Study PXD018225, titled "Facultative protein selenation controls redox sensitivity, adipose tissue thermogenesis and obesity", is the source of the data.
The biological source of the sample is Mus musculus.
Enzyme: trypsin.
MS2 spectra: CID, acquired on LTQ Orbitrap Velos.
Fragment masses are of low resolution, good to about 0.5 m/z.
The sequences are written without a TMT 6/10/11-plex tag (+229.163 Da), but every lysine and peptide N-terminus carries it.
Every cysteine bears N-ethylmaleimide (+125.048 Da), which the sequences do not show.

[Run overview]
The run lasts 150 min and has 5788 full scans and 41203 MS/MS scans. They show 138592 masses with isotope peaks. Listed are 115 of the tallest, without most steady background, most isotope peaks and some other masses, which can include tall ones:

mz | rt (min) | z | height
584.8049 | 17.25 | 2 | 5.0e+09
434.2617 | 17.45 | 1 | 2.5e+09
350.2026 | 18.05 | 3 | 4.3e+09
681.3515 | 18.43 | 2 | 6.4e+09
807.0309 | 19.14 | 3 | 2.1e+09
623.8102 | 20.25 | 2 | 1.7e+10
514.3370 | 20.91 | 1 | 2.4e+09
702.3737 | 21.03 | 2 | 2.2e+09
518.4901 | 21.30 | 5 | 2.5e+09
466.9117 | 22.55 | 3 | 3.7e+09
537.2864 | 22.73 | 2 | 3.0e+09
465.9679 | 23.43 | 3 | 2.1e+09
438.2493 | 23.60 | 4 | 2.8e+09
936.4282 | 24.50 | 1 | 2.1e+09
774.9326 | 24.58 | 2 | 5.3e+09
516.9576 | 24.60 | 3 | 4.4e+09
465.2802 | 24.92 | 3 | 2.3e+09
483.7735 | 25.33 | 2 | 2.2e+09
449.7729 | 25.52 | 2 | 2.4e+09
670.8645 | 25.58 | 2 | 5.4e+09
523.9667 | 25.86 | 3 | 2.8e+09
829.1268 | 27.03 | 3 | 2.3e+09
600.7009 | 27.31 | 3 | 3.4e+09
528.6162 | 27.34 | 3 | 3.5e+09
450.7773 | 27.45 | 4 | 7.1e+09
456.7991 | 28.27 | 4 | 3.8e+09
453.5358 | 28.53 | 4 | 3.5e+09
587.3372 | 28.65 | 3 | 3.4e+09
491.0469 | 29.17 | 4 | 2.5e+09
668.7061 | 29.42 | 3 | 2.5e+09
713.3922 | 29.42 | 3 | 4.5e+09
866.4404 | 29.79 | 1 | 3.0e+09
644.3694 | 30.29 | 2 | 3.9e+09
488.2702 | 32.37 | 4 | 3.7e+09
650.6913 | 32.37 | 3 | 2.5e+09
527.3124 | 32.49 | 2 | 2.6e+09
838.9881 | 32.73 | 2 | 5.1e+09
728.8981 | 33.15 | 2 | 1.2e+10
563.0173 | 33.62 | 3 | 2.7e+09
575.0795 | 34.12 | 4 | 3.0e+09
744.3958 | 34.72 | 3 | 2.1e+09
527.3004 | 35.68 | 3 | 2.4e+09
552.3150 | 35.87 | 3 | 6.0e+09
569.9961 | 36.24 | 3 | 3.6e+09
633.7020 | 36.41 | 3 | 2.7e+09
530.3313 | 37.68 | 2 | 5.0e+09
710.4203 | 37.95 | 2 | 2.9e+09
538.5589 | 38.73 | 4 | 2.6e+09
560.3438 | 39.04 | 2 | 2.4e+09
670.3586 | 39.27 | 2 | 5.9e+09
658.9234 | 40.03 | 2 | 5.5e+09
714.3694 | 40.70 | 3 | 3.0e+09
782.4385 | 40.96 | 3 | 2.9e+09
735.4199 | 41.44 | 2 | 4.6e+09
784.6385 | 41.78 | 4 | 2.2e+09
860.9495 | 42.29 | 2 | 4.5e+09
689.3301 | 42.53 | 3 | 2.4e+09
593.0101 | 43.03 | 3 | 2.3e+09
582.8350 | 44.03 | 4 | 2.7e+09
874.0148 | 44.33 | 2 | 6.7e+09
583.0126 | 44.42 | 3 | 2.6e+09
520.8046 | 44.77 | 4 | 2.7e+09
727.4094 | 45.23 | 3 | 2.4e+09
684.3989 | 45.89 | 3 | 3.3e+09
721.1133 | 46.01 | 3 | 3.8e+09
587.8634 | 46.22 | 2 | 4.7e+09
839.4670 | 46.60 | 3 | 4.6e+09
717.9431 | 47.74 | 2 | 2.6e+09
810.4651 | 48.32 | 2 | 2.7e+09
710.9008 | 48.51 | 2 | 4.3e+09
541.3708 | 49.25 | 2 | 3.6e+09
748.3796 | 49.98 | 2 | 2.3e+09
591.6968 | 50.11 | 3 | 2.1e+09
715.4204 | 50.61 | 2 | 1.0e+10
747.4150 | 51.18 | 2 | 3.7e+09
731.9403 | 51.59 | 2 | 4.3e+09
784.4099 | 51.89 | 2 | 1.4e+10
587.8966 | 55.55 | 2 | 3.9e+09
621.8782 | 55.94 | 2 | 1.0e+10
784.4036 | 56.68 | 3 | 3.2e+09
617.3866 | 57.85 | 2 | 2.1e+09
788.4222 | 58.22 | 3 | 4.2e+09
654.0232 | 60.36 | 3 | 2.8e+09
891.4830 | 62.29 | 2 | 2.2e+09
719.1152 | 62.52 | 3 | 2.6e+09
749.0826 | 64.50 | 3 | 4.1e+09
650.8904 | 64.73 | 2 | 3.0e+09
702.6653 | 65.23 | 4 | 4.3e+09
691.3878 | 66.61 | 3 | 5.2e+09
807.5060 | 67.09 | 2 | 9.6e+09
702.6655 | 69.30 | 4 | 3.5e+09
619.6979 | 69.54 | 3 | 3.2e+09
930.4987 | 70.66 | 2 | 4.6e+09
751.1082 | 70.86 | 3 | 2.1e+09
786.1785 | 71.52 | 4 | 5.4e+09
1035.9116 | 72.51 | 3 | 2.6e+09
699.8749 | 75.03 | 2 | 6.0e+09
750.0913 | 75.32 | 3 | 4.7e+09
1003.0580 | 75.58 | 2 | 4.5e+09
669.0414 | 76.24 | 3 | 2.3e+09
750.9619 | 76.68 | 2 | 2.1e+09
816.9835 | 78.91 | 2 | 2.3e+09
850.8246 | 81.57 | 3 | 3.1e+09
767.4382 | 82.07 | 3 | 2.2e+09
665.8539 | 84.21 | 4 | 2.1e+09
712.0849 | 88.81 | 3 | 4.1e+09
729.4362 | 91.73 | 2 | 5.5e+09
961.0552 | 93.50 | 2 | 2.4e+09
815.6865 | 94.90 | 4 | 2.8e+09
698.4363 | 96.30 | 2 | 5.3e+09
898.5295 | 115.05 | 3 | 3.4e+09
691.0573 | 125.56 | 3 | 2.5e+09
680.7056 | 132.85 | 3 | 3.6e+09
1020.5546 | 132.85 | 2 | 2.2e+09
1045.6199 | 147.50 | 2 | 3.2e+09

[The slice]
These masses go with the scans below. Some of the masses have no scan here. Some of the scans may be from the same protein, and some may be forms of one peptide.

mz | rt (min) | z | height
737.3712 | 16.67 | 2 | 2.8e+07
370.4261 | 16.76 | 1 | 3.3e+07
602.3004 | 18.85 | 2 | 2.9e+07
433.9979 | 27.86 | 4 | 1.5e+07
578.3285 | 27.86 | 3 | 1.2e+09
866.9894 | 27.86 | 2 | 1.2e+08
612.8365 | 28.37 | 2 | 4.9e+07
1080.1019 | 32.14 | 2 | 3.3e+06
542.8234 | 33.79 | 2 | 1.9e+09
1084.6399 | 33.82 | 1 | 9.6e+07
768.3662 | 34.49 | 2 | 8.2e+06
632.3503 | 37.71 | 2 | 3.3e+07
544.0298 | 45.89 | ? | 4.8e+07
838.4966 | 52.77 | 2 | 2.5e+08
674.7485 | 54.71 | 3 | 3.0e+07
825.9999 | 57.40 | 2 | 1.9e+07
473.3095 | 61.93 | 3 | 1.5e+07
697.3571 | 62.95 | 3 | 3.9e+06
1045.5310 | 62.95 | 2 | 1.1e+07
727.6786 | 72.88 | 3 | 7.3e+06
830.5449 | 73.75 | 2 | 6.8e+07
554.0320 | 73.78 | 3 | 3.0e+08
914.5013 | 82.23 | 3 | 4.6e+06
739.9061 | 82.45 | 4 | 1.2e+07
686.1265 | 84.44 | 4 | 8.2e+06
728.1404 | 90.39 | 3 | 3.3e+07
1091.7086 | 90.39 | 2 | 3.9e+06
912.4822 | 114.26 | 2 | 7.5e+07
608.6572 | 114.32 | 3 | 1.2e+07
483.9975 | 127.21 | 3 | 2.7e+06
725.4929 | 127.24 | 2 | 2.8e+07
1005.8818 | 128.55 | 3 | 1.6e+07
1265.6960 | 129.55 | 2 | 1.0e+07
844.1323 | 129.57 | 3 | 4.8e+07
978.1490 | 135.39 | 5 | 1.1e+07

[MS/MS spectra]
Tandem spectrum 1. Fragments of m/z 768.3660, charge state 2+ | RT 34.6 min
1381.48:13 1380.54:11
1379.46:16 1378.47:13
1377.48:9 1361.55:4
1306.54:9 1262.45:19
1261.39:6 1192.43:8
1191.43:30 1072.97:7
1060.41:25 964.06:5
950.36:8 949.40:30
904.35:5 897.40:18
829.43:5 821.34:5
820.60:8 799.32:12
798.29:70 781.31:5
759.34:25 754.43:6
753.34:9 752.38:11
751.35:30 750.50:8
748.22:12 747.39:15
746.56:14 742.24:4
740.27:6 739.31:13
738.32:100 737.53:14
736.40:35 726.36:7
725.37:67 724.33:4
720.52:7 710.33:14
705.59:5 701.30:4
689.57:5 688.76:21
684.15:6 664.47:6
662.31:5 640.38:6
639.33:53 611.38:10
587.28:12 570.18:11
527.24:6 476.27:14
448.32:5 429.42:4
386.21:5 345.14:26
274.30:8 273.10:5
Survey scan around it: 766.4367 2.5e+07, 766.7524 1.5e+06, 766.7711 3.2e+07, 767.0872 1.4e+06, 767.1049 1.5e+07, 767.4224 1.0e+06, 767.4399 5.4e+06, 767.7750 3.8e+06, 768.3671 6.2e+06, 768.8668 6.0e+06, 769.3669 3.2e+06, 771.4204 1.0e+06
Fragment ions: 345.14 = b1 | 386.21 = y2-NH3 | 448.32 = a2 | 476.27 = b2 | 570.18 = y4-NH3 | 587.28 = y4 | 611.38 = a3 | 639.33 = b3 | 640.38 = b3 M+1 | 684.15 = y5-NH3 | 701.30 = y5 | 710.33 = a4 | 738.32 = b4 | 739.31 = b4 M+1 | 759.34 = p-H2O++ | 781.31 = y6-NH3 | 798.29 = y6 | 799.32 = y6 M+1 | 897.40 = y7 | 949.40 = b6 | 950.36 = b6 M+1 | 1060.41 = y8 | 1191.43 = y9 | 1192.43 = y9 M+1 | 1361.55 = b9
Leading candidate: DMYVPNPSCR
Probability: 99%
Protein: E3 ubiquitin-protein ligase HECTD3 (Hectd3, Q3U487)

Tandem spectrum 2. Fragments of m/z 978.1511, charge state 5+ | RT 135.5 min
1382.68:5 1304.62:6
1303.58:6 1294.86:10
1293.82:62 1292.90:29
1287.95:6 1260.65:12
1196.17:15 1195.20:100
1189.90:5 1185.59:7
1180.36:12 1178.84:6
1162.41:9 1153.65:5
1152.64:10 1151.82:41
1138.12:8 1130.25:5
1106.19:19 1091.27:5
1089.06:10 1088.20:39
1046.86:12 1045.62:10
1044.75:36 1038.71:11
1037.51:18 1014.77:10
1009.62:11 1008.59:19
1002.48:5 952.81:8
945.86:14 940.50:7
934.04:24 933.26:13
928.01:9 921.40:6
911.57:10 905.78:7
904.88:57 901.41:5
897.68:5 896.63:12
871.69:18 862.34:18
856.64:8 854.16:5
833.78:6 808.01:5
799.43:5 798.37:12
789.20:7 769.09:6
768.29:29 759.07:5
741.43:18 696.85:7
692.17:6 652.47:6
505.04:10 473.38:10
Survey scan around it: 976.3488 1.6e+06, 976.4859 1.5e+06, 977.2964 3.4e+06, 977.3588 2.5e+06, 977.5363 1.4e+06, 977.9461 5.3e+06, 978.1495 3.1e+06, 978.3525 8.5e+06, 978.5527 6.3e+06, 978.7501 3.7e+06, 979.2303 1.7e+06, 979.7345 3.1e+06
Fragment ions: none made
Leading candidate: unidentified

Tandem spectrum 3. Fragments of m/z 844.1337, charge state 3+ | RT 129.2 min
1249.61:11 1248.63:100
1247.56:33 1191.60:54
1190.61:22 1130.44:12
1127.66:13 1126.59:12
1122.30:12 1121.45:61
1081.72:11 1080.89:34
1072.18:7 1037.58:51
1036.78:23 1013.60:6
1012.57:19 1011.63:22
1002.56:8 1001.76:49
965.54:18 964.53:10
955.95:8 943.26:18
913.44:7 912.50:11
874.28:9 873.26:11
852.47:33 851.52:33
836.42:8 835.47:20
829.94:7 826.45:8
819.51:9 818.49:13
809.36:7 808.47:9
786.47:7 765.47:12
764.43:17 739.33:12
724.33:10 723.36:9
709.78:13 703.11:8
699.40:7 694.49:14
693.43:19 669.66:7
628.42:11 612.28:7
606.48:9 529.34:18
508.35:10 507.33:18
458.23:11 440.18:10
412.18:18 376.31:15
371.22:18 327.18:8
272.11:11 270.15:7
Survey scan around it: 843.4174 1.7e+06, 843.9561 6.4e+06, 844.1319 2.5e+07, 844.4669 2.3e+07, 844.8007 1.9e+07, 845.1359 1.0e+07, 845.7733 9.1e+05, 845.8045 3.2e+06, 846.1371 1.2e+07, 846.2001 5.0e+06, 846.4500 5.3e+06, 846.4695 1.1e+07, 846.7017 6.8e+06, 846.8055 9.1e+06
Fragment ions: 272.11 = y2 | 371.22 = y3 | 458.23 = y4 | 529.34 = y5 or b3 | 628.42 = y6 or b4 | 699.40 = y7 | 703.11 = y14++ | 786.47 = y8 | 829.94 = b14++ | 873.26 = b15++ | 912.50 = b7 | 913.44 = b7 M+1 | 943.26 = b17-H2O++ or y19-H2O++ | 1001.76 = y20++ or b18++ | 1011.63 = b8 | 1080.89 = b20++ | 1121.45 = b21-H2O++ | 1126.59 = b9 | 1130.44 = b21++
Leading candidate: DALVNAVVDPLSAYSSAVASVPR
Probability: 99%
Protein: SEC24 homolog B, COPII coat complex component (Sec24b, Q80ZX0)

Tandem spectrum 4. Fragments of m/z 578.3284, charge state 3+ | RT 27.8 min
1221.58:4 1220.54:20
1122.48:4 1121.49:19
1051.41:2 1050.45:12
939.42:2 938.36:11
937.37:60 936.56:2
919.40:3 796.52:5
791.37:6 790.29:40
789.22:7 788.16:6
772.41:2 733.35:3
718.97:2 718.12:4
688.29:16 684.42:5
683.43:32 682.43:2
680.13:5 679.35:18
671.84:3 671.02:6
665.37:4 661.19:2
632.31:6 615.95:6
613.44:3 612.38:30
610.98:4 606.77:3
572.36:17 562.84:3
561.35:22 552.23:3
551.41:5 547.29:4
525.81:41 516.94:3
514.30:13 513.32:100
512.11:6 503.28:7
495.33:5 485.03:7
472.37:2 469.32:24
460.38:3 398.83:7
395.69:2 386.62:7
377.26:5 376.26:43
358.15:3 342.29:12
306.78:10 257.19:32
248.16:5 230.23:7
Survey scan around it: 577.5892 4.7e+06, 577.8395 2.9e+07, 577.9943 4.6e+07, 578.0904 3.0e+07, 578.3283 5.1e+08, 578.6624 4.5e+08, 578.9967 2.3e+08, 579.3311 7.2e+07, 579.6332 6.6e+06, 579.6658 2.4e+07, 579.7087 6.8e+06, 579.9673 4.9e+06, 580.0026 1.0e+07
Fragment ions: 257.19 = y2++ | 306.78 = y3++ | 342.29 = y4++ | 376.26 = y1 | 377.26 = y1 M+1 | 386.62 = b6-H2O++ | 398.83 = y5++ | 469.32 = b7++ | 495.33 = y2-H2O | 503.28 = b3 | 513.32 = y2 | 514.30 = y2 M+1 | 525.81 = b8++ | 551.41 = y8++ | 561.35 = b9++ | 572.36 = p-H2O+++ | 612.38 = y3 | 613.44 = y3 M+1 | 615.95 = y9++ | 632.31 = b4 | 665.37 = y4-H2O | 679.35 = b11++ | 683.43 = y4 | 684.42 = y4 M+1 | 733.35 = b5 | 790.29 = b6 | 791.37 = b6 M+1 | 796.52 = y5 | 919.40 = b7-H2O | 937.37 = b7 | 938.36 = b7 M+1 | 1050.45 = b8 | 1051.41 = b8 M+1 | 1121.49 = b9 | 1122.48 = b9 M+1 | 1220.54 = b10 | 1221.58 = b10 M+1
Leading candidate: ASDETGFIAVHK
Probability: 99%
Protein: Bifunctional epoxide hydrolase 2 (Ephx2, P34914)

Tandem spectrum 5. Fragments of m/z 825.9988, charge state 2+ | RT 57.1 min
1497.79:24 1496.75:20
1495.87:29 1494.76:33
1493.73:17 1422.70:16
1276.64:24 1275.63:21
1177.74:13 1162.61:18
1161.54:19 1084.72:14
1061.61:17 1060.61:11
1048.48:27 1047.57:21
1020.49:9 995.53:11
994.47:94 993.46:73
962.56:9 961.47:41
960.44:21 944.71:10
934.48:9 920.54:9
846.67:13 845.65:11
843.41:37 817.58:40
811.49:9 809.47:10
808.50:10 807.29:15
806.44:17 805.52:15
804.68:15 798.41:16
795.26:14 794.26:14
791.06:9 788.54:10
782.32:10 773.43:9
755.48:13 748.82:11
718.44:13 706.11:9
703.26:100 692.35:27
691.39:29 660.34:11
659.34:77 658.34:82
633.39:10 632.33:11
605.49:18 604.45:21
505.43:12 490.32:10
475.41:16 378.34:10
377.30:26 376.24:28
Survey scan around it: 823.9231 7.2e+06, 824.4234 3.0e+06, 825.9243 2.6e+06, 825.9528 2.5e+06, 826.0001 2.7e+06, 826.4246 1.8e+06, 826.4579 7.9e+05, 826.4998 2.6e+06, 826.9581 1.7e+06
Fragment ions: 376.24 = y1 | 475.41 = y2 | 490.32 = b2 | 604.45 = y3 | 788.54 = b5-H2O | 806.44 = b5 | 845.65 = y5 | 1047.57 = b7 | 1060.61 = y7 | 1161.54 = y8 | 1275.63 = b9
Leading candidate: FLTSQLQEVK
Probability: 90%
Protein: Golgin subfamily A member 1 (Golga1, Q9CW79)

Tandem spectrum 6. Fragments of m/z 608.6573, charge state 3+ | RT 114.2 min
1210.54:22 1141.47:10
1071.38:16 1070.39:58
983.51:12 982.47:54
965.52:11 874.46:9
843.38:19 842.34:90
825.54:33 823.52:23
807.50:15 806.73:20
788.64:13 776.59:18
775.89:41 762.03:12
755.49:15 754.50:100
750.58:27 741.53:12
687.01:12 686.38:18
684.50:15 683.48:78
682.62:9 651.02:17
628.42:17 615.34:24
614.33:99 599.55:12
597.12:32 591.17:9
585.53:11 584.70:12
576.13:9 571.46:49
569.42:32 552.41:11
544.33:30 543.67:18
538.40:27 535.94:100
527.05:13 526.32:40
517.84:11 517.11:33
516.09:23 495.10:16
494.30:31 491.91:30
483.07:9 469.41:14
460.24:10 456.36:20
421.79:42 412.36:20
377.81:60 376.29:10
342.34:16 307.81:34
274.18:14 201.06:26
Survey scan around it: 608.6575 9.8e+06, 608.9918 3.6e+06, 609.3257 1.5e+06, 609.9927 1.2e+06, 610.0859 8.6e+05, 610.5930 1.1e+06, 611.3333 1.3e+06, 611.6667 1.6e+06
Fragment ions: 274.18 = y2 | 307.81 = y5++ | 421.79 = y6++ | 456.36 = b2 | 460.24 = y3 | 491.91 = b6++ | 517.11 = y4 | 535.94 = y7++ | 569.42 = b3 | 571.46 = y8++ | 614.33 = y5 | 615.34 = y5 M+1 | 628.42 = y9++ | 683.48 = b4 | 684.50 = b4 M+1 | 741.53 = y11++ | 754.50 = b5 | 755.49 = b5 M+1 | 775.89 = b10++ | 825.54 = b11++ | 842.34 = y6 | 843.38 = y6 M+1 | 965.52 = b6-NH3 | 982.47 = b6 | 983.51 = b6 M+1 | 1070.39 = y7 | 1071.38 = y7 M+1 | 1141.47 = y8 | 1210.54 = b7
Leading candidate: ILLNACCPGWVR
Probability: 99%
Protein: Carbonyl reductase [NADPH] 1 (Cbr1, P48758)

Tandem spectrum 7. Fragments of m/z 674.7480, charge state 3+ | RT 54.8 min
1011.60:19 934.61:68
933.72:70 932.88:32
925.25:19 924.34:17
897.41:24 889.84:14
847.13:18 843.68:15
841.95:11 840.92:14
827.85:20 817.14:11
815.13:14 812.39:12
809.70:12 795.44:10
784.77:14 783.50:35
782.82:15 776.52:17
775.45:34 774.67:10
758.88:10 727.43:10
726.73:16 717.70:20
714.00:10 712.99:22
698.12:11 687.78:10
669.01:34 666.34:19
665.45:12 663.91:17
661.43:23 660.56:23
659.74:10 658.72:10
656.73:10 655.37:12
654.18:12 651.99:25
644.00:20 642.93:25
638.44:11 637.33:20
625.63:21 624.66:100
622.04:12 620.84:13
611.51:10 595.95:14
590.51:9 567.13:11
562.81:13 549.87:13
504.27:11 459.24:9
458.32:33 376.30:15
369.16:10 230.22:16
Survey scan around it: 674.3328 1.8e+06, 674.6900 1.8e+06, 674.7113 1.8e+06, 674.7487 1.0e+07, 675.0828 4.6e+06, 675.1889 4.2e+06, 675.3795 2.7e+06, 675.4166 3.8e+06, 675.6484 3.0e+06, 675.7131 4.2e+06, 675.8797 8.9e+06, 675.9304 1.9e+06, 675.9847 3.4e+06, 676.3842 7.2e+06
Fragment ions: 376.30 = y1 | 458.32 = b2 | 459.24 = b2 M+1 | 567.13 = b6++ | 590.51 = y3 | 624.66 = y7++ or b7++ | 669.01 = p-H2O+++ | 698.12 = y8++ | 726.73 = y9++ | 775.45 = y5 or b5
Leading candidate: LDLGFKDGQTIK
Probability: 99%
Protein: Adaptin ear-binding coat-associated protein 2 (Necap2, Q9D1J1)

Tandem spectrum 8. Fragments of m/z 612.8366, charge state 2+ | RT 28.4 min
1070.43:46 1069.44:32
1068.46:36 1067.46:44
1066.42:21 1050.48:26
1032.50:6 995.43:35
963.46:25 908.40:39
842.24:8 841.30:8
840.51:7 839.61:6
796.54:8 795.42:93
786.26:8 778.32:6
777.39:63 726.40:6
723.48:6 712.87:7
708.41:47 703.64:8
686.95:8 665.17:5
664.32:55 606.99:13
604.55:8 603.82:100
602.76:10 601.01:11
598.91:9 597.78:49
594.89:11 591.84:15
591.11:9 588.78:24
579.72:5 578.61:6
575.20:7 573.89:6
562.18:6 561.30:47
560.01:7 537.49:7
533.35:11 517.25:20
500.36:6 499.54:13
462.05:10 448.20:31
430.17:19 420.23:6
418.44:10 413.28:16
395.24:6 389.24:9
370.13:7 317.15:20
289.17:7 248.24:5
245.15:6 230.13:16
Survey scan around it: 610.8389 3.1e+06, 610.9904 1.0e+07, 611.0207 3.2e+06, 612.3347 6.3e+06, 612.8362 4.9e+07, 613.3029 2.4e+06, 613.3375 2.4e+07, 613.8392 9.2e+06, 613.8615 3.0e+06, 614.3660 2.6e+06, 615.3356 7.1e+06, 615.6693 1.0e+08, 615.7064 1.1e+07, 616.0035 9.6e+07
Fragment ions: 245.15 = y2-NH3 | 289.17 = a1 | 317.15 = b1 | 389.24 = y7++ | 413.28 = y4-NH3 | 420.23 = a2 | 430.17 = y4 or b2-H2O | 448.20 = b2 | 517.25 = y5 | 533.35 = a3 | 561.30 = b3 | 562.18 = b3 M+1 | 603.82 = p-H2O++ | 664.32 = y6 | 665.17 = y6 M+1 | 708.41 = b4 | 777.39 = y7 | 778.32 = y7 M+1 | 795.42 = b5 | 796.54 = b5 M+1 | 908.40 = y8 | 963.46 = b7 | 1032.50 = b8-H2O | 1050.48 = b8
Leading candidate: SMIFSPASR
Probability: 99%
Protein: Stromal interaction molecule 2 (Stim2, P83093)

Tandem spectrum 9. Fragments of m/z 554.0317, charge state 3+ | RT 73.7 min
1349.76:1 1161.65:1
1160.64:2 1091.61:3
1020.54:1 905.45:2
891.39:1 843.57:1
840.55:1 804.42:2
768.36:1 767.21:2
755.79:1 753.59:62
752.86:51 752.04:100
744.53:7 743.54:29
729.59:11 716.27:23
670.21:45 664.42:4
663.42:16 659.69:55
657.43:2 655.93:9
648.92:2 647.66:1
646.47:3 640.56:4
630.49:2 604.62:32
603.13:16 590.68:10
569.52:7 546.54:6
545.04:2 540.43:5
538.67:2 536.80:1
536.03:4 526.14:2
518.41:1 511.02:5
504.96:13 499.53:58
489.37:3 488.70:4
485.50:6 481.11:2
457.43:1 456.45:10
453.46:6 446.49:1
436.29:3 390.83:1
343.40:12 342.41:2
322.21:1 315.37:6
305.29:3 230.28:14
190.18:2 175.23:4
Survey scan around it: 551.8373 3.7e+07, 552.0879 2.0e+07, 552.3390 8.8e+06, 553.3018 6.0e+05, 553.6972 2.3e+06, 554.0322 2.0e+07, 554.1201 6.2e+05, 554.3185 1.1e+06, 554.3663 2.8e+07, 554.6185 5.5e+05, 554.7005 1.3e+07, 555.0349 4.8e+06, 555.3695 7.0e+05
Fragment ions: 175.23 = y1 | 305.29 = y2-NH3 | 315.37 = a1 | 343.40 = b1 | 436.29 = y3-NH3 | 453.46 = y3 | 456.45 = b2 | 457.43 = b2 M+1 | 499.53 = b5++ | 511.02 = y6++ | 546.54 = y7++ | 569.52 = b3 | 603.13 = y8++ | 604.62 = b7++ | 640.56 = b4 | 646.47 = y5-NH3 | 647.66 = y5-NH3 M+1 | 659.69 = y9++ | 663.42 = y5 | 664.42 = y5 M+1 | 670.21 = b8++ | 743.54 = b9++ | 1091.61 = y7
Leading candidate: ILIAKPIMFR
Probability: 99%
Protein: Ras GTPase-activating protein-binding protein 2 (G3bp2, P97379)

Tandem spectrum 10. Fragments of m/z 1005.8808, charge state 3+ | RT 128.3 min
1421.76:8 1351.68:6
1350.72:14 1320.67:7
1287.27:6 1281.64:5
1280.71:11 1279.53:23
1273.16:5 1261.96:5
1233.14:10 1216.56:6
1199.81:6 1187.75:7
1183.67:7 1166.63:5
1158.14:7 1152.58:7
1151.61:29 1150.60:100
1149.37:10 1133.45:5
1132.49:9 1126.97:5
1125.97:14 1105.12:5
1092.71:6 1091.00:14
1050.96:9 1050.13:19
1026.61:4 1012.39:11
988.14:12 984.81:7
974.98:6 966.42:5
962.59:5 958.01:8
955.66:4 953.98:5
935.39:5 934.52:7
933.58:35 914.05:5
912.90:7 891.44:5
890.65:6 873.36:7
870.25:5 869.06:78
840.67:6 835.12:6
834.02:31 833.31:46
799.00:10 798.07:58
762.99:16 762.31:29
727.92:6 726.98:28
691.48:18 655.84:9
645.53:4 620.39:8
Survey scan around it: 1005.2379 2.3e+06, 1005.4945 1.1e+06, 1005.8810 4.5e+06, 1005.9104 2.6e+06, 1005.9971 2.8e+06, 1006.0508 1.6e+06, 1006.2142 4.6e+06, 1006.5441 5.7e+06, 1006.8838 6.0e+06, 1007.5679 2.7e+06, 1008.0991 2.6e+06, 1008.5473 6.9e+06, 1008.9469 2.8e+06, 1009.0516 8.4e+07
Fragment ions: 655.84 = b14++ | 691.48 = b15++ | 726.98 = b16++ | 762.31 = b17++ | 798.07 = b18++ | 833.31 = b19++ | 869.06 = b20++ | 890.65 = y7 | 933.58 = b21++ | 1026.61 = b10 | 1132.49 = y9-H2O | 1133.45 = y9-H2O M+1 | 1150.60 = y9 | 1279.53 = y10 | 1280.71 = y10 M+1 | 1350.72 = y11 | 1351.68 = y11 M+1 | 1421.76 = y12
Leading candidate: EAAAAAAAAVAAAAAAAAAAEPYPASGTTK
Probability: 60%
Protein: RNA demethylase ALKBH5 (Alkbh5, Q3TSG4), if the peptide is right

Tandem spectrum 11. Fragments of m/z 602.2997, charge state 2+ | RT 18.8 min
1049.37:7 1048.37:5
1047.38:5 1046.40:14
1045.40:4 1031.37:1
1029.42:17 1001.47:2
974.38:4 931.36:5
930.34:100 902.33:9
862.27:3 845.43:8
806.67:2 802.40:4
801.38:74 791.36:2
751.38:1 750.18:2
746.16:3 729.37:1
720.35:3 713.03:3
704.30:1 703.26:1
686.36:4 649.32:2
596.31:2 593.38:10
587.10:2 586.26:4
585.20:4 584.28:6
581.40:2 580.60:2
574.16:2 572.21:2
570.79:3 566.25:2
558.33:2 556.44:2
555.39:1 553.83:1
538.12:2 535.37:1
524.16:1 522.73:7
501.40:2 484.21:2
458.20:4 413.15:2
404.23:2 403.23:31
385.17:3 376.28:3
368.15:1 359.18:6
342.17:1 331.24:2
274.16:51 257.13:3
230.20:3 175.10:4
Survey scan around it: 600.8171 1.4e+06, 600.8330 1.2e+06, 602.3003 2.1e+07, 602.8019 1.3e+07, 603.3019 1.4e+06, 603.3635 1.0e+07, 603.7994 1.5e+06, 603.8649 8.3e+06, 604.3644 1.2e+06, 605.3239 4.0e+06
Fragment ions: 175.10 = y1 | 257.13 = y2-NH3 | 274.16 = y2 | 331.24 = a1 | 359.18 = b1 | 385.17 = y3-H2O | 403.23 = y3 | 404.23 = y3 M+1 | 458.20 = b2 | 593.38 = p-H2O++ | 686.36 = b3 | 801.38 = b4 | 802.40 = b4 M+1 | 845.43 = y6 | 902.33 = a5 | 930.34 = b5 | 931.36 = b5 M+1 | 1001.47 = a6 | 1029.42 = b6
Leading candidate: EVCDEVR
Probability: 99%
Protein: Serine hydroxymethyltransferase, mitochondrial (Shmt2, Q9CZN7)

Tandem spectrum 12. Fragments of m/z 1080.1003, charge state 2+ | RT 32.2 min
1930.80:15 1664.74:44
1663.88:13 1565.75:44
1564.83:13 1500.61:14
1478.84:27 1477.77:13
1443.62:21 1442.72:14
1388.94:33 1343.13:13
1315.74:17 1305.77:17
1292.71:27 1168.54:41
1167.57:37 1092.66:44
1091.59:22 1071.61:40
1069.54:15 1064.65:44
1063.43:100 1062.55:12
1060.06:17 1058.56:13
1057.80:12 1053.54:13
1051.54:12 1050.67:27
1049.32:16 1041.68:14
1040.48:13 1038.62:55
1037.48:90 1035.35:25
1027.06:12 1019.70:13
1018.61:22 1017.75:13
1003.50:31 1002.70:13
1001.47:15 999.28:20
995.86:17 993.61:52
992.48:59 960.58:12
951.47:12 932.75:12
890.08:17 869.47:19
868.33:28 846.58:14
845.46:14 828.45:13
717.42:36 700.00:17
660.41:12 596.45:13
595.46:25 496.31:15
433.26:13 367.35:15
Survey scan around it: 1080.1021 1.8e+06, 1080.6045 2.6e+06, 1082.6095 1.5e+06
Fragment ions: 433.26 = y2 | 496.31 = b2 | 660.41 = y5 | 717.42 = y6 | 828.45 = y7-NH3 | 845.46 = y7 | 868.33 = b6 | 869.47 = b6 M+1 | 951.47 = b7-H2O | 992.48 = y8 | 1040.48 = a8 | 1091.59 = y9 | 1167.57 = b9 | 1442.72 = b11 | 1477.77 = y13 | 1564.83 = y14 | 1663.88 = y15
Leading candidate: HEVSGETVVFQGGGLGK
Probability: 99%
Protein: Proteasome adapter and scaffold protein ECM29 (Ecpas, Q6PDI5)

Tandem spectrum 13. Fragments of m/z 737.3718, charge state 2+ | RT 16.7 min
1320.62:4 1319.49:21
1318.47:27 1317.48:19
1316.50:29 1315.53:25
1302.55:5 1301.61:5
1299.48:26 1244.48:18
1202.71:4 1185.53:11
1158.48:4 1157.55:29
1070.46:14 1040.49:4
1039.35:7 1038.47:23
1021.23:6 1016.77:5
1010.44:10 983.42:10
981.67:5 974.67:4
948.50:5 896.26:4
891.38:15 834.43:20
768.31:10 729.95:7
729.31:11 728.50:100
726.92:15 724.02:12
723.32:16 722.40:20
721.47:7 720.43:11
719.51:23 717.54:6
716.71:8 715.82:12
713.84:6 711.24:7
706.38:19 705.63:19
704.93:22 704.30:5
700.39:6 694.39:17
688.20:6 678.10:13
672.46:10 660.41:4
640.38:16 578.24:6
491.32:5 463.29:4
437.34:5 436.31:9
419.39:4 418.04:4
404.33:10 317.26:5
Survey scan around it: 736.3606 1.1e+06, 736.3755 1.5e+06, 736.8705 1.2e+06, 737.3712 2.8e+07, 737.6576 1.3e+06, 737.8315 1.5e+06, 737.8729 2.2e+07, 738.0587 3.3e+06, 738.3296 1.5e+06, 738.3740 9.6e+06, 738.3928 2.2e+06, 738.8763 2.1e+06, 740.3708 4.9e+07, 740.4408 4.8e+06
Fragment ions: 317.26 = b1 | 404.33 = b2 | 436.31 = y3 | 463.29 = a3 | 491.32 = b3 | 578.24 = b4 | 640.38 = y5 | 706.38 = b5 | 728.50 = p-H2O++ | 768.31 = y6 | 834.43 = b6 | 891.38 = b7 | 983.42 = y8 | 1038.47 = b8 | 1039.35 = b8 M+1 | 1070.46 = y9 | 1157.55 = y10 | 1158.48 = y10 M+1 | 1185.53 = b9 | 1299.48 = b10
Leading candidate: SSSSQQGFFNR
Probability: 99%
Protein: Protein FAM241B (Fam241b, Q9D882)

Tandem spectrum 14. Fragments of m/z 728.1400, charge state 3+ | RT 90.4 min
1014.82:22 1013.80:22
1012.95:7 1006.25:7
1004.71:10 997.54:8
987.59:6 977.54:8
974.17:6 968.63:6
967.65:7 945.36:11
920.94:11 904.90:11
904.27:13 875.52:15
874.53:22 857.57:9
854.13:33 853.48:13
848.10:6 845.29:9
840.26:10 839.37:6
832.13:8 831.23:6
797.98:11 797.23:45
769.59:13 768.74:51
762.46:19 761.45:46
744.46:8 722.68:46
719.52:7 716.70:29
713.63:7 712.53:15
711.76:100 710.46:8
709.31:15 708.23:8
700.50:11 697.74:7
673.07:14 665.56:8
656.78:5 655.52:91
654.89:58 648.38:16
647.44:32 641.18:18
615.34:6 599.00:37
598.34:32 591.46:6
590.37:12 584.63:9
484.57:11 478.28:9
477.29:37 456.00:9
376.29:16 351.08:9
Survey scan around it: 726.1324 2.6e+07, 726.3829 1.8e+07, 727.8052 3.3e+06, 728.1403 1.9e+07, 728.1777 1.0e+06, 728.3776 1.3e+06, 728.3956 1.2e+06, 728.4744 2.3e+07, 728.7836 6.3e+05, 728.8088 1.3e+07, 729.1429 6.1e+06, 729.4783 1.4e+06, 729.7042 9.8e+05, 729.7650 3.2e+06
Fragment ions: 376.29 = y1 | 456.00 = b4++ | 477.29 = y2 | 478.28 = y2 M+1 | 484.57 = b5++ | 590.37 = y3 | 591.46 = y3 M+1 | 598.34 = b7++ | 647.44 = y4 | 648.38 = y4 M+1 | 654.89 = b8++ | 700.50 = b2 | 711.76 = b9++ | 744.46 = y5-NH3 | 761.45 = y5 | 762.46 = y5 M+1 | 768.74 = b10++ | 797.23 = b11++ | 853.48 = b12++ | 874.53 = y6 | 875.52 = y6 M+1 | 904.27 = b13++ | 967.65 = b5 | 987.59 = y7
Leading candidate: IKPLGPMLLNGLTK
Probability: 99%
Protein: Proteasome adapter and scaffold protein ECM29 (Ecpas, Q6PDI5)

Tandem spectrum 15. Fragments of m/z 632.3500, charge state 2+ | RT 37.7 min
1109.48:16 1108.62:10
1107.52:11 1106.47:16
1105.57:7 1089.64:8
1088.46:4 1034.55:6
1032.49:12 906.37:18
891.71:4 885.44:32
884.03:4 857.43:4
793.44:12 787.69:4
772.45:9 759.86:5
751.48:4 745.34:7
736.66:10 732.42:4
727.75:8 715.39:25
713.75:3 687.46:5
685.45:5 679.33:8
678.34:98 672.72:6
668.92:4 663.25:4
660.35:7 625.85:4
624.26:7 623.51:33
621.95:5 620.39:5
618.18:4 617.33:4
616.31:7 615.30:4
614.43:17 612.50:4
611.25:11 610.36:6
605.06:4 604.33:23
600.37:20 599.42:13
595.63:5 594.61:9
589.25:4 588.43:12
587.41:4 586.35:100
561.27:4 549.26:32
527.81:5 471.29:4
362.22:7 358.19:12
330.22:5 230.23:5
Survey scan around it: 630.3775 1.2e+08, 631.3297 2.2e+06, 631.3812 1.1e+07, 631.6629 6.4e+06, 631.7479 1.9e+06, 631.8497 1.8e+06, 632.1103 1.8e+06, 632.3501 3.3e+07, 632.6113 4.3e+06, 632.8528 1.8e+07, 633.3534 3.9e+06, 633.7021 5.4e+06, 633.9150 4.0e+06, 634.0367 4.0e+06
Fragment ions: 330.22 = a1 | 358.19 = b1 | 362.22 = y3-NH3 | 471.29 = b2 | 549.26 = y5 | 586.35 = b3 | 587.41 = b3 M+1 | 623.51 = p-H2O++ | 660.35 = y6-H2O | 678.34 = y6 | 679.33 = y6 M+1 | 715.39 = b4 | 772.45 = b5 | 793.44 = y7 | 857.43 = a6 | 885.44 = b6 | 906.37 = y8 | 1032.49 = b7 | 1089.64 = b8
Leading candidate: QLDEGLFGR
Probability: 99%
Protein: Vasorin (Vasn, Q9CZT5)

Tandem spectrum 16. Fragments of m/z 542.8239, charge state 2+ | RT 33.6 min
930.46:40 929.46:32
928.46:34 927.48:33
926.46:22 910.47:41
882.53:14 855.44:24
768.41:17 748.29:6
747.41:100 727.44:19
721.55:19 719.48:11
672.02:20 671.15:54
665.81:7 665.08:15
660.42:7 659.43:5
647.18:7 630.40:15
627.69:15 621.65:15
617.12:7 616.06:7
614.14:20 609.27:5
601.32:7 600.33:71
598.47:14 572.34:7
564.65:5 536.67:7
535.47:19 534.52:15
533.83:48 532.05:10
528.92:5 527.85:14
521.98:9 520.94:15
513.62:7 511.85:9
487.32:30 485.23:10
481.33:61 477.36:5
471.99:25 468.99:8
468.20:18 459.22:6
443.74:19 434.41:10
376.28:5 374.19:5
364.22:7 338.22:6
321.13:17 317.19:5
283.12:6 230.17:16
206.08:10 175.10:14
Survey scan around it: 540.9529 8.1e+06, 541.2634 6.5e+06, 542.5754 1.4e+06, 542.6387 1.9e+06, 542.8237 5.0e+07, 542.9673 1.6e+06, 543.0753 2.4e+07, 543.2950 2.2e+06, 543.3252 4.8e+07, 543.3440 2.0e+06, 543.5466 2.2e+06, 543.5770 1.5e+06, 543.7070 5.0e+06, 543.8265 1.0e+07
Fragment ions: 175.10 = y1 | 317.19 = b1 | 321.13 = y2-NH3 | 338.22 = y2 | 374.19 = b2 | 459.22 = a3 | 468.20 = y3-NH3 | 485.23 = y3 | 487.32 = b3 | 533.83 = p-H2O++ | 572.34 = a4 | 600.33 = b4 | 601.32 = b4 M+1 | 747.41 = b5 | 748.29 = b5 M+1 | 768.41 = y6 | 882.53 = a6 | 910.47 = b6
Leading candidate: SGLIFYR
Probability: 99%
Protein: Serine hydroxymethyltransferase, mitochondrial (Shmt2, Q9CZN7)

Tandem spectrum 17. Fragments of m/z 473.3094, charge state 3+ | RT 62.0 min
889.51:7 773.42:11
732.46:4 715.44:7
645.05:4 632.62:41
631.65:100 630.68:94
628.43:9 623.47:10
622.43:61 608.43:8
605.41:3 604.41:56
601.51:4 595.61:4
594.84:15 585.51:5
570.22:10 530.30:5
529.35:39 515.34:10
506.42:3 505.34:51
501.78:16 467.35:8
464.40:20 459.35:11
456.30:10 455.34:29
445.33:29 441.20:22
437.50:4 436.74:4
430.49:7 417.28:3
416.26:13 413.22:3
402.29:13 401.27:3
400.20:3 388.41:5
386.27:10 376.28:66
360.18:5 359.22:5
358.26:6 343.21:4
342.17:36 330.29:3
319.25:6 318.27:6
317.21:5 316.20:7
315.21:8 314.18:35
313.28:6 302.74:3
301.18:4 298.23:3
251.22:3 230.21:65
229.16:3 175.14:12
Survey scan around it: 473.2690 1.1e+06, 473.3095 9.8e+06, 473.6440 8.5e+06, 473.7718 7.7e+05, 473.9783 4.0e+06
Fragment ions: 175.14 = y1 | 416.26 = b1 | 417.28 = b1 M+1 | 445.33 = y5++ | 501.78 = y6++ | 515.34 = y2-NH3 | 529.35 = b2 | 530.30 = b2 M+1 | 608.43 = b3-H2O | 622.43 = b6++ | 628.43 = y3-NH3 | 773.42 = b4 | 889.51 = y5
Leading candidate: WIPFLKR
Probability: 90%
Protein: Bifunctional epoxide hydrolase 2 (Ephx2, P34914)

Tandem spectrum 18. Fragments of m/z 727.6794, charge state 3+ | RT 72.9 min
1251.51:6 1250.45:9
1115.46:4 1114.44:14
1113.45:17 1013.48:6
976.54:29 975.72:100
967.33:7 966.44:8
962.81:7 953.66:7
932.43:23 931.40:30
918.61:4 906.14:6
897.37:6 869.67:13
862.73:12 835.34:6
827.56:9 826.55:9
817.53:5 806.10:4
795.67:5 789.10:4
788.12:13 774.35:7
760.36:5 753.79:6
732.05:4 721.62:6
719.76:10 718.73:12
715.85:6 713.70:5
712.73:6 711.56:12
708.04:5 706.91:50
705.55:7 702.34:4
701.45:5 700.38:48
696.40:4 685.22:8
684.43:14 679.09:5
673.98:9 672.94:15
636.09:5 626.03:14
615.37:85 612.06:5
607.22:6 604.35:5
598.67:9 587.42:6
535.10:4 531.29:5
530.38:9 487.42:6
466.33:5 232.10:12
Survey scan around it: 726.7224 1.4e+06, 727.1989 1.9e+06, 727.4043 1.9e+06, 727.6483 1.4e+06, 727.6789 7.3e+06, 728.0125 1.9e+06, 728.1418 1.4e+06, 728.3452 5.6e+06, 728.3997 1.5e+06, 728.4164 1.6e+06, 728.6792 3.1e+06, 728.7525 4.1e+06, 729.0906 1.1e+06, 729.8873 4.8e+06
Fragment ions: 232.10 = y2 | 466.33 = y8++ | 607.22 = y5 | 626.03 = b7++ | 788.12 = b10++ | 835.34 = b4 | 869.67 = b11++ | 931.40 = y8 | 975.72 = b13++ | 1113.45 = b6 | 1114.44 = b6 M+1 | 1250.45 = b7 | 1251.51 = b7 M+1
Leading candidate: FTCEMFHPNIYPDGR
Probability: 98%
Protein: Ubiquitin-conjugating enzyme E2 G2 (Ube2g2, P60605)

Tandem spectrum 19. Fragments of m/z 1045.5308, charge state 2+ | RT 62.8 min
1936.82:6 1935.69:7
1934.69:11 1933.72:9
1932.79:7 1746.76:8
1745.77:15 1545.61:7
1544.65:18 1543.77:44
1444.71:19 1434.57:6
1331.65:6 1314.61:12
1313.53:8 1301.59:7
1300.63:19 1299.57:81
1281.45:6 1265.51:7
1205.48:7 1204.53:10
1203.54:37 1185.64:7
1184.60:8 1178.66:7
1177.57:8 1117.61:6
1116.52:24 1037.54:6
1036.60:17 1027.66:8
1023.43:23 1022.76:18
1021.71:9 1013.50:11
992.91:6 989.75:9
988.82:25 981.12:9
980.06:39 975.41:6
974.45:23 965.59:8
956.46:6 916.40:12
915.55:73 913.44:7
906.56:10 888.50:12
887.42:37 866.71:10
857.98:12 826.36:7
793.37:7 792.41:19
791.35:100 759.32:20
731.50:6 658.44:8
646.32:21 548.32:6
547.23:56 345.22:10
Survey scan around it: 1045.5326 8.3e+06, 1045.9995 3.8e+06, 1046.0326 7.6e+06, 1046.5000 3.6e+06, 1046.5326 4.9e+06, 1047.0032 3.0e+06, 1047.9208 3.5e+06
Fragment ions: 345.22 = b1 | 547.23 = b3 | 548.32 = b3 M+1 | 646.32 = b4 | 731.50 = a5 | 759.32 = b5 | 791.35 = y7 | 792.41 = y7 M+1 | 857.98 = b14++ | 887.42 = b6 | 888.50 = b6 M+1 | 906.56 = y8 or b15-H2O++ | 915.55 = b15++ | 956.46 = b7-H2O | 974.45 = b7 | 975.41 = b7 M+1 | 980.06 = b16++ | 1036.60 = p-H2O++ | 1116.52 = y10 | 1117.61 = y10 M+1 | 1184.60 = b9 | 1203.54 = y11 | 1204.53 = y11 M+1 | 1299.57 = b10 | 1300.63 = b10 M+1 | 1313.53 = y12-H2O | 1314.61 = y12-NH3 | 1331.65 = y12 | 1444.71 = y13 | 1543.77 = y14 | 1544.65 = y14 M+1 | 1745.77 = y16 | 1746.76 = y16 M+1
Leading candidate: N[Deamidated]SDVLQSPLDSTARDEL
Probability: 99%
Protein: Procollagen galactosyltransferase 1 (Colgalt1, Q8K297)

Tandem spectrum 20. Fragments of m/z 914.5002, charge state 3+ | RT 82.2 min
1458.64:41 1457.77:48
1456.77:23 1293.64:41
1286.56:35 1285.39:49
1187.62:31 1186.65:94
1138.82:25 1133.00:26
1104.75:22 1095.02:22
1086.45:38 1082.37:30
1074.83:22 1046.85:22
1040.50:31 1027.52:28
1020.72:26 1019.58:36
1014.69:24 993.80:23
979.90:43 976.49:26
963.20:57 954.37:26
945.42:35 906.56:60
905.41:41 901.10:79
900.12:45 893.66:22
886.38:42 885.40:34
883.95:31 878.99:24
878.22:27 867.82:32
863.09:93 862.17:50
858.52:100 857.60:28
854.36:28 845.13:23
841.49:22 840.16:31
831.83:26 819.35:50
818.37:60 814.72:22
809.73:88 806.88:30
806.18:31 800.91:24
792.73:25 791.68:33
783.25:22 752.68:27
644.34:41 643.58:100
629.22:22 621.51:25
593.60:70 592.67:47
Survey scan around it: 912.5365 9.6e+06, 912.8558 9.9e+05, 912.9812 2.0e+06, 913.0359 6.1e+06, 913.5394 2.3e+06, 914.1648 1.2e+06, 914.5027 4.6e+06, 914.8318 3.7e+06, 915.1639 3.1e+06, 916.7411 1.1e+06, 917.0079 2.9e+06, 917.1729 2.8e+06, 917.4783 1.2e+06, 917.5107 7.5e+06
Fragment ions: 592.67 = b7++ | 806.18 = b10++ | 818.37 = y7 | 862.17 = b11++ | 905.41 = y8 | 1027.52 = a6 | 1046.85 = b15++ | 1285.39 = b8 | 1286.56 = b8 M+1 | 1456.77 = y12
Leading candidate: KENAPGETPCLLSPALFQSR
Probability: 90%
Protein: Protein-associating with the carboxyl-terminal domain of ezrin (Scyl3, Q9DBQ7)

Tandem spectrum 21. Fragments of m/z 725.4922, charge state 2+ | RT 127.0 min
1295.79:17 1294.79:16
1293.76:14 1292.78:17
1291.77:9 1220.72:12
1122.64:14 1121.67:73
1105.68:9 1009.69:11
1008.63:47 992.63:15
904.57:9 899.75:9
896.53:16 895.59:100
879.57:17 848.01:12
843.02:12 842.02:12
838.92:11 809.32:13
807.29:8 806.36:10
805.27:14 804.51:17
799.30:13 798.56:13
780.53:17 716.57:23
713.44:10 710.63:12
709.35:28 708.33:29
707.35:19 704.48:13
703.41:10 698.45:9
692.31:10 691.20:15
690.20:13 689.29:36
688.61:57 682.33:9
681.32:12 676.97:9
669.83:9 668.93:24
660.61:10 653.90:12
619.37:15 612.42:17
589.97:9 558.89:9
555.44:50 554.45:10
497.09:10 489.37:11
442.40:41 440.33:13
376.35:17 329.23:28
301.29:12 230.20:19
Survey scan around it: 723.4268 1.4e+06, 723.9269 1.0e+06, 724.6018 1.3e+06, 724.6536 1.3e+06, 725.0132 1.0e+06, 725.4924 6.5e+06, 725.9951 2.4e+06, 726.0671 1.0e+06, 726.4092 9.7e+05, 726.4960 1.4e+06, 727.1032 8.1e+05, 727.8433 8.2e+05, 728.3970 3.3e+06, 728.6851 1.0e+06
Fragment ions: 301.29 = a1 | 329.23 = b1 | 440.33 = y4-H2O | 442.40 = b2 | 555.44 = b3 | 716.57 = p-H2O++ | 780.53 = b5 | 798.56 = y7 | 879.57 = b6 | 895.59 = y8 | 896.53 = y8 M+1 | 992.63 = b7 | 1008.63 = y9 | 1009.69 = y9 M+1 | 1105.68 = b8 | 1121.67 = y10 | 1122.64 = y10 M+1
Leading candidate: VILPQVLLGLR
Probability: 99%
Protein: Protein-associating with the carboxyl-terminal domain of ezrin (Scyl3, Q9DBQ7)

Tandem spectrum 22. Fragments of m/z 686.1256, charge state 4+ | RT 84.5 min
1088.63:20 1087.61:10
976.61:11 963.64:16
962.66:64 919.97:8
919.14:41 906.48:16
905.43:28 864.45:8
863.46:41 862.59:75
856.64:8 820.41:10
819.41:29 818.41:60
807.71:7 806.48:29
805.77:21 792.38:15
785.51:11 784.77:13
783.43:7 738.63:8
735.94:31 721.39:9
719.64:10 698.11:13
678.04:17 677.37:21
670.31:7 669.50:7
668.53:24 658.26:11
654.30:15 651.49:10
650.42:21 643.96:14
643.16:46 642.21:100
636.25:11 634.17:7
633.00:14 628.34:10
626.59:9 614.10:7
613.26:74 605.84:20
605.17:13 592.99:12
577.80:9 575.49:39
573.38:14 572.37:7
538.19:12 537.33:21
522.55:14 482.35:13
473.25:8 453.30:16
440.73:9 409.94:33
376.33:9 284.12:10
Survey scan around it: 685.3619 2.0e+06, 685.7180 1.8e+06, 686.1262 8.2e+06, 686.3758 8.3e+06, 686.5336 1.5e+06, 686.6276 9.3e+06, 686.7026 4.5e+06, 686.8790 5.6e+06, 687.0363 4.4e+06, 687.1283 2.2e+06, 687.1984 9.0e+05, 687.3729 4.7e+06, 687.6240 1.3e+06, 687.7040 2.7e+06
Same neutral mass as scan 20, in a different charge state, but 2 min later. Recurring here: that scan's b7++, b11++, y7 and y8.
Fragment ions: 409.94 = y7++ | 453.30 = y8++ | 537.33 = y4 | 592.99 = b7++ | 650.42 = y5 | 651.49 = y5 M+1 | 721.39 = y6 | 818.41 = y7 | 819.41 = y7 M+1 | 862.59 = b11++ | 905.43 = y8 | 906.48 = y8 M+1 | 919.14 = b12++ | 962.66 = b13++
Leading candidate: KENAPGETPCLLSPALFQSR
Probability: 90%
Protein: Protein-associating with the carboxyl-terminal domain of ezrin (Scyl3, Q9DBQ7)

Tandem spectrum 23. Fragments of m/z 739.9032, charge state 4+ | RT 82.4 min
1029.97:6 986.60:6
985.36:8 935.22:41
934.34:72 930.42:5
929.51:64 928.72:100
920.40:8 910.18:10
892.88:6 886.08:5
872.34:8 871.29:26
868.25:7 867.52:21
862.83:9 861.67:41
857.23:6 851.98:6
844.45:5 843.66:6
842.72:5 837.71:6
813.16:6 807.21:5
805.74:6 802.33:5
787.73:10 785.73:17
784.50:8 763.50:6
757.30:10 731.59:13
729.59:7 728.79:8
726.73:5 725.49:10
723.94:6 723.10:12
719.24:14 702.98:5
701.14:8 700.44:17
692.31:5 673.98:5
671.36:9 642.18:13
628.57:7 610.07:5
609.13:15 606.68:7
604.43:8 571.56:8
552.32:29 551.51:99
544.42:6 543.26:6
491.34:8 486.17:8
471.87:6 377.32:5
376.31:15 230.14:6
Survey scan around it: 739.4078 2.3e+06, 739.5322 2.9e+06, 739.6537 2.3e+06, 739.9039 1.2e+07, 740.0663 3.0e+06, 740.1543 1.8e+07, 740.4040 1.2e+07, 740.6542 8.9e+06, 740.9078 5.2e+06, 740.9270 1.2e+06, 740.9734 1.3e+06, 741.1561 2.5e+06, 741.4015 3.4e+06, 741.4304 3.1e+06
Fragment ions: 376.31 = y1 | 377.32 = y1 M+1 | 491.34 = y2 | 543.26 = b3 | 551.51 = y6++ | 604.43 = y3 | 609.13 = y7++ | 671.36 = b4 | 723.10 = y9++ | 784.50 = b5 | 787.73 = y10++ | 851.98 = y11++ | 871.29 = b13++ | 928.72 = b14++ | 985.36 = b15++
Leading candidate: EAIQLVNTREEVEDLCRLDK
Probability: 99%
Protein: Delta-1-pyrroline-5-carboxylate synthase (Aldh18a1, Q9Z110)

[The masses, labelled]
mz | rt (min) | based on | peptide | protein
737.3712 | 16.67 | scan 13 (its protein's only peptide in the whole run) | SSSSQQGFFNR | Fam241b (rests on one peptide)
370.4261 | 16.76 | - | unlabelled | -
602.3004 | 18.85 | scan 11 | EVCDEVR | Shmt2
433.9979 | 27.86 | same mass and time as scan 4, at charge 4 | ASDETGFIAVHK | Ephx2
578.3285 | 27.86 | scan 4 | ASDETGFIAVHK | Ephx2
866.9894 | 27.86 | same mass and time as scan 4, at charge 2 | ASDETGFIAVHK | Ephx2
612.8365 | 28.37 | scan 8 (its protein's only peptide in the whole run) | SMIFSPASR | Stim2 (rests on one peptide)
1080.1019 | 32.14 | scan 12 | HEVSGETVVFQGGGLGK | Ecpas
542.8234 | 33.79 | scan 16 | SGLIFYR | Shmt2
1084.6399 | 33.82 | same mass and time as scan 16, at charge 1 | SGLIFYR | Shmt2
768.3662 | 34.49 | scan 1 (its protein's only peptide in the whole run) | DMYVPNPSCR | Hectd3 (rests on one peptide)
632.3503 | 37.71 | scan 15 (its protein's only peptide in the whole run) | QLDEGLFGR | Vasn (rests on one peptide)
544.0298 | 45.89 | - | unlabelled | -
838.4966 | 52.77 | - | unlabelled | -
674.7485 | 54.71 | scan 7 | LDLGFKDGQTIK | Necap2
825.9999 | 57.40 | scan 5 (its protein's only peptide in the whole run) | FLTSQLQEVK | Golga1 (rests on one peptide)
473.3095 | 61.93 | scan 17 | WIPFLKR | Ephx2
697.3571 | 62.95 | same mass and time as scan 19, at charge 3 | N[Deamidated]SDVLQSPLDSTARDEL | Colgalt1
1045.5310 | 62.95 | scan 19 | N[Deamidated]SDVLQSPLDSTARDEL | Colgalt1
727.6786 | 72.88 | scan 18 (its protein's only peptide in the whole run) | FTCEMFHPNIYPDGR | Ube2g2 (rests on one peptide)
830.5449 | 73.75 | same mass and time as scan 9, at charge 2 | ILIAKPIMFR | G3bp2
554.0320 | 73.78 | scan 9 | ILIAKPIMFR | G3bp2
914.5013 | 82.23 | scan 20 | KENAPGETPCLLSPALFQSR | Scyl3
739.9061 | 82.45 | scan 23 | EAIQLVNTREEVEDLCRLDK | Aldh18a1
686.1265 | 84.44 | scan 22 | KENAPGETPCLLSPALFQSR | Scyl3
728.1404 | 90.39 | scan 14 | IKPLGPMLLNGLTK | Ecpas
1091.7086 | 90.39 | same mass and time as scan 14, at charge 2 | IKPLGPMLLNGLTK | Ecpas
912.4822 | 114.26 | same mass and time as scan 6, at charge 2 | ILLNACCPGWVR | Cbr1
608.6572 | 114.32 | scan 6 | ILLNACCPGWVR | Cbr1
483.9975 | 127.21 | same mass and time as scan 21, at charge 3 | VILPQVLLGLR | Scyl3
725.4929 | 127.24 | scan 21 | VILPQVLLGLR | Scyl3
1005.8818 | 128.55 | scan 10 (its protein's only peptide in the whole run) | EAAAAAAAAVAAAAAAAAAAEPYPASGTTK (uncertain) | Alkbh5, if the peptide is right (rests on one peptide)
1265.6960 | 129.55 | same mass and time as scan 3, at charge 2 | DALVNAVVDPLSAYSSAVASVPR | Sec24b
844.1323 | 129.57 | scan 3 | DALVNAVVDPLSAYSSAVASVPR | Sec24b
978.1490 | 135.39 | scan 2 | unlabelled | -

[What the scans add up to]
- Scans 4 and 17: 2 peptides of Bifunctional epoxide hydrolase 2 (Ephx2, P34914). These scans cover residues 409-420 and 509-515 of its 554 residues.
- Scans 11 and 16: 2 peptides of Serine hydroxymethyltransferase, mitochondrial (Shmt2, Q9CZN7). These scans cover residues 239-245 and 287-293 of its 504 residues.
- Scans 12 and 14: 2 peptides of Proteasome adapter and scaffold protein ECM29 (Ecpas, Q6PDI5). These scans cover residues 386-399 and 1035-1051 of its 1840 residues.
- Scans 20, 21 and 22: 2 peptides of Protein-associating with the carboxyl-terminal domain of ezrin (Scyl3, Q9DBQ7). These scans cover residues 318-337 and 376-386 of its 735 residues.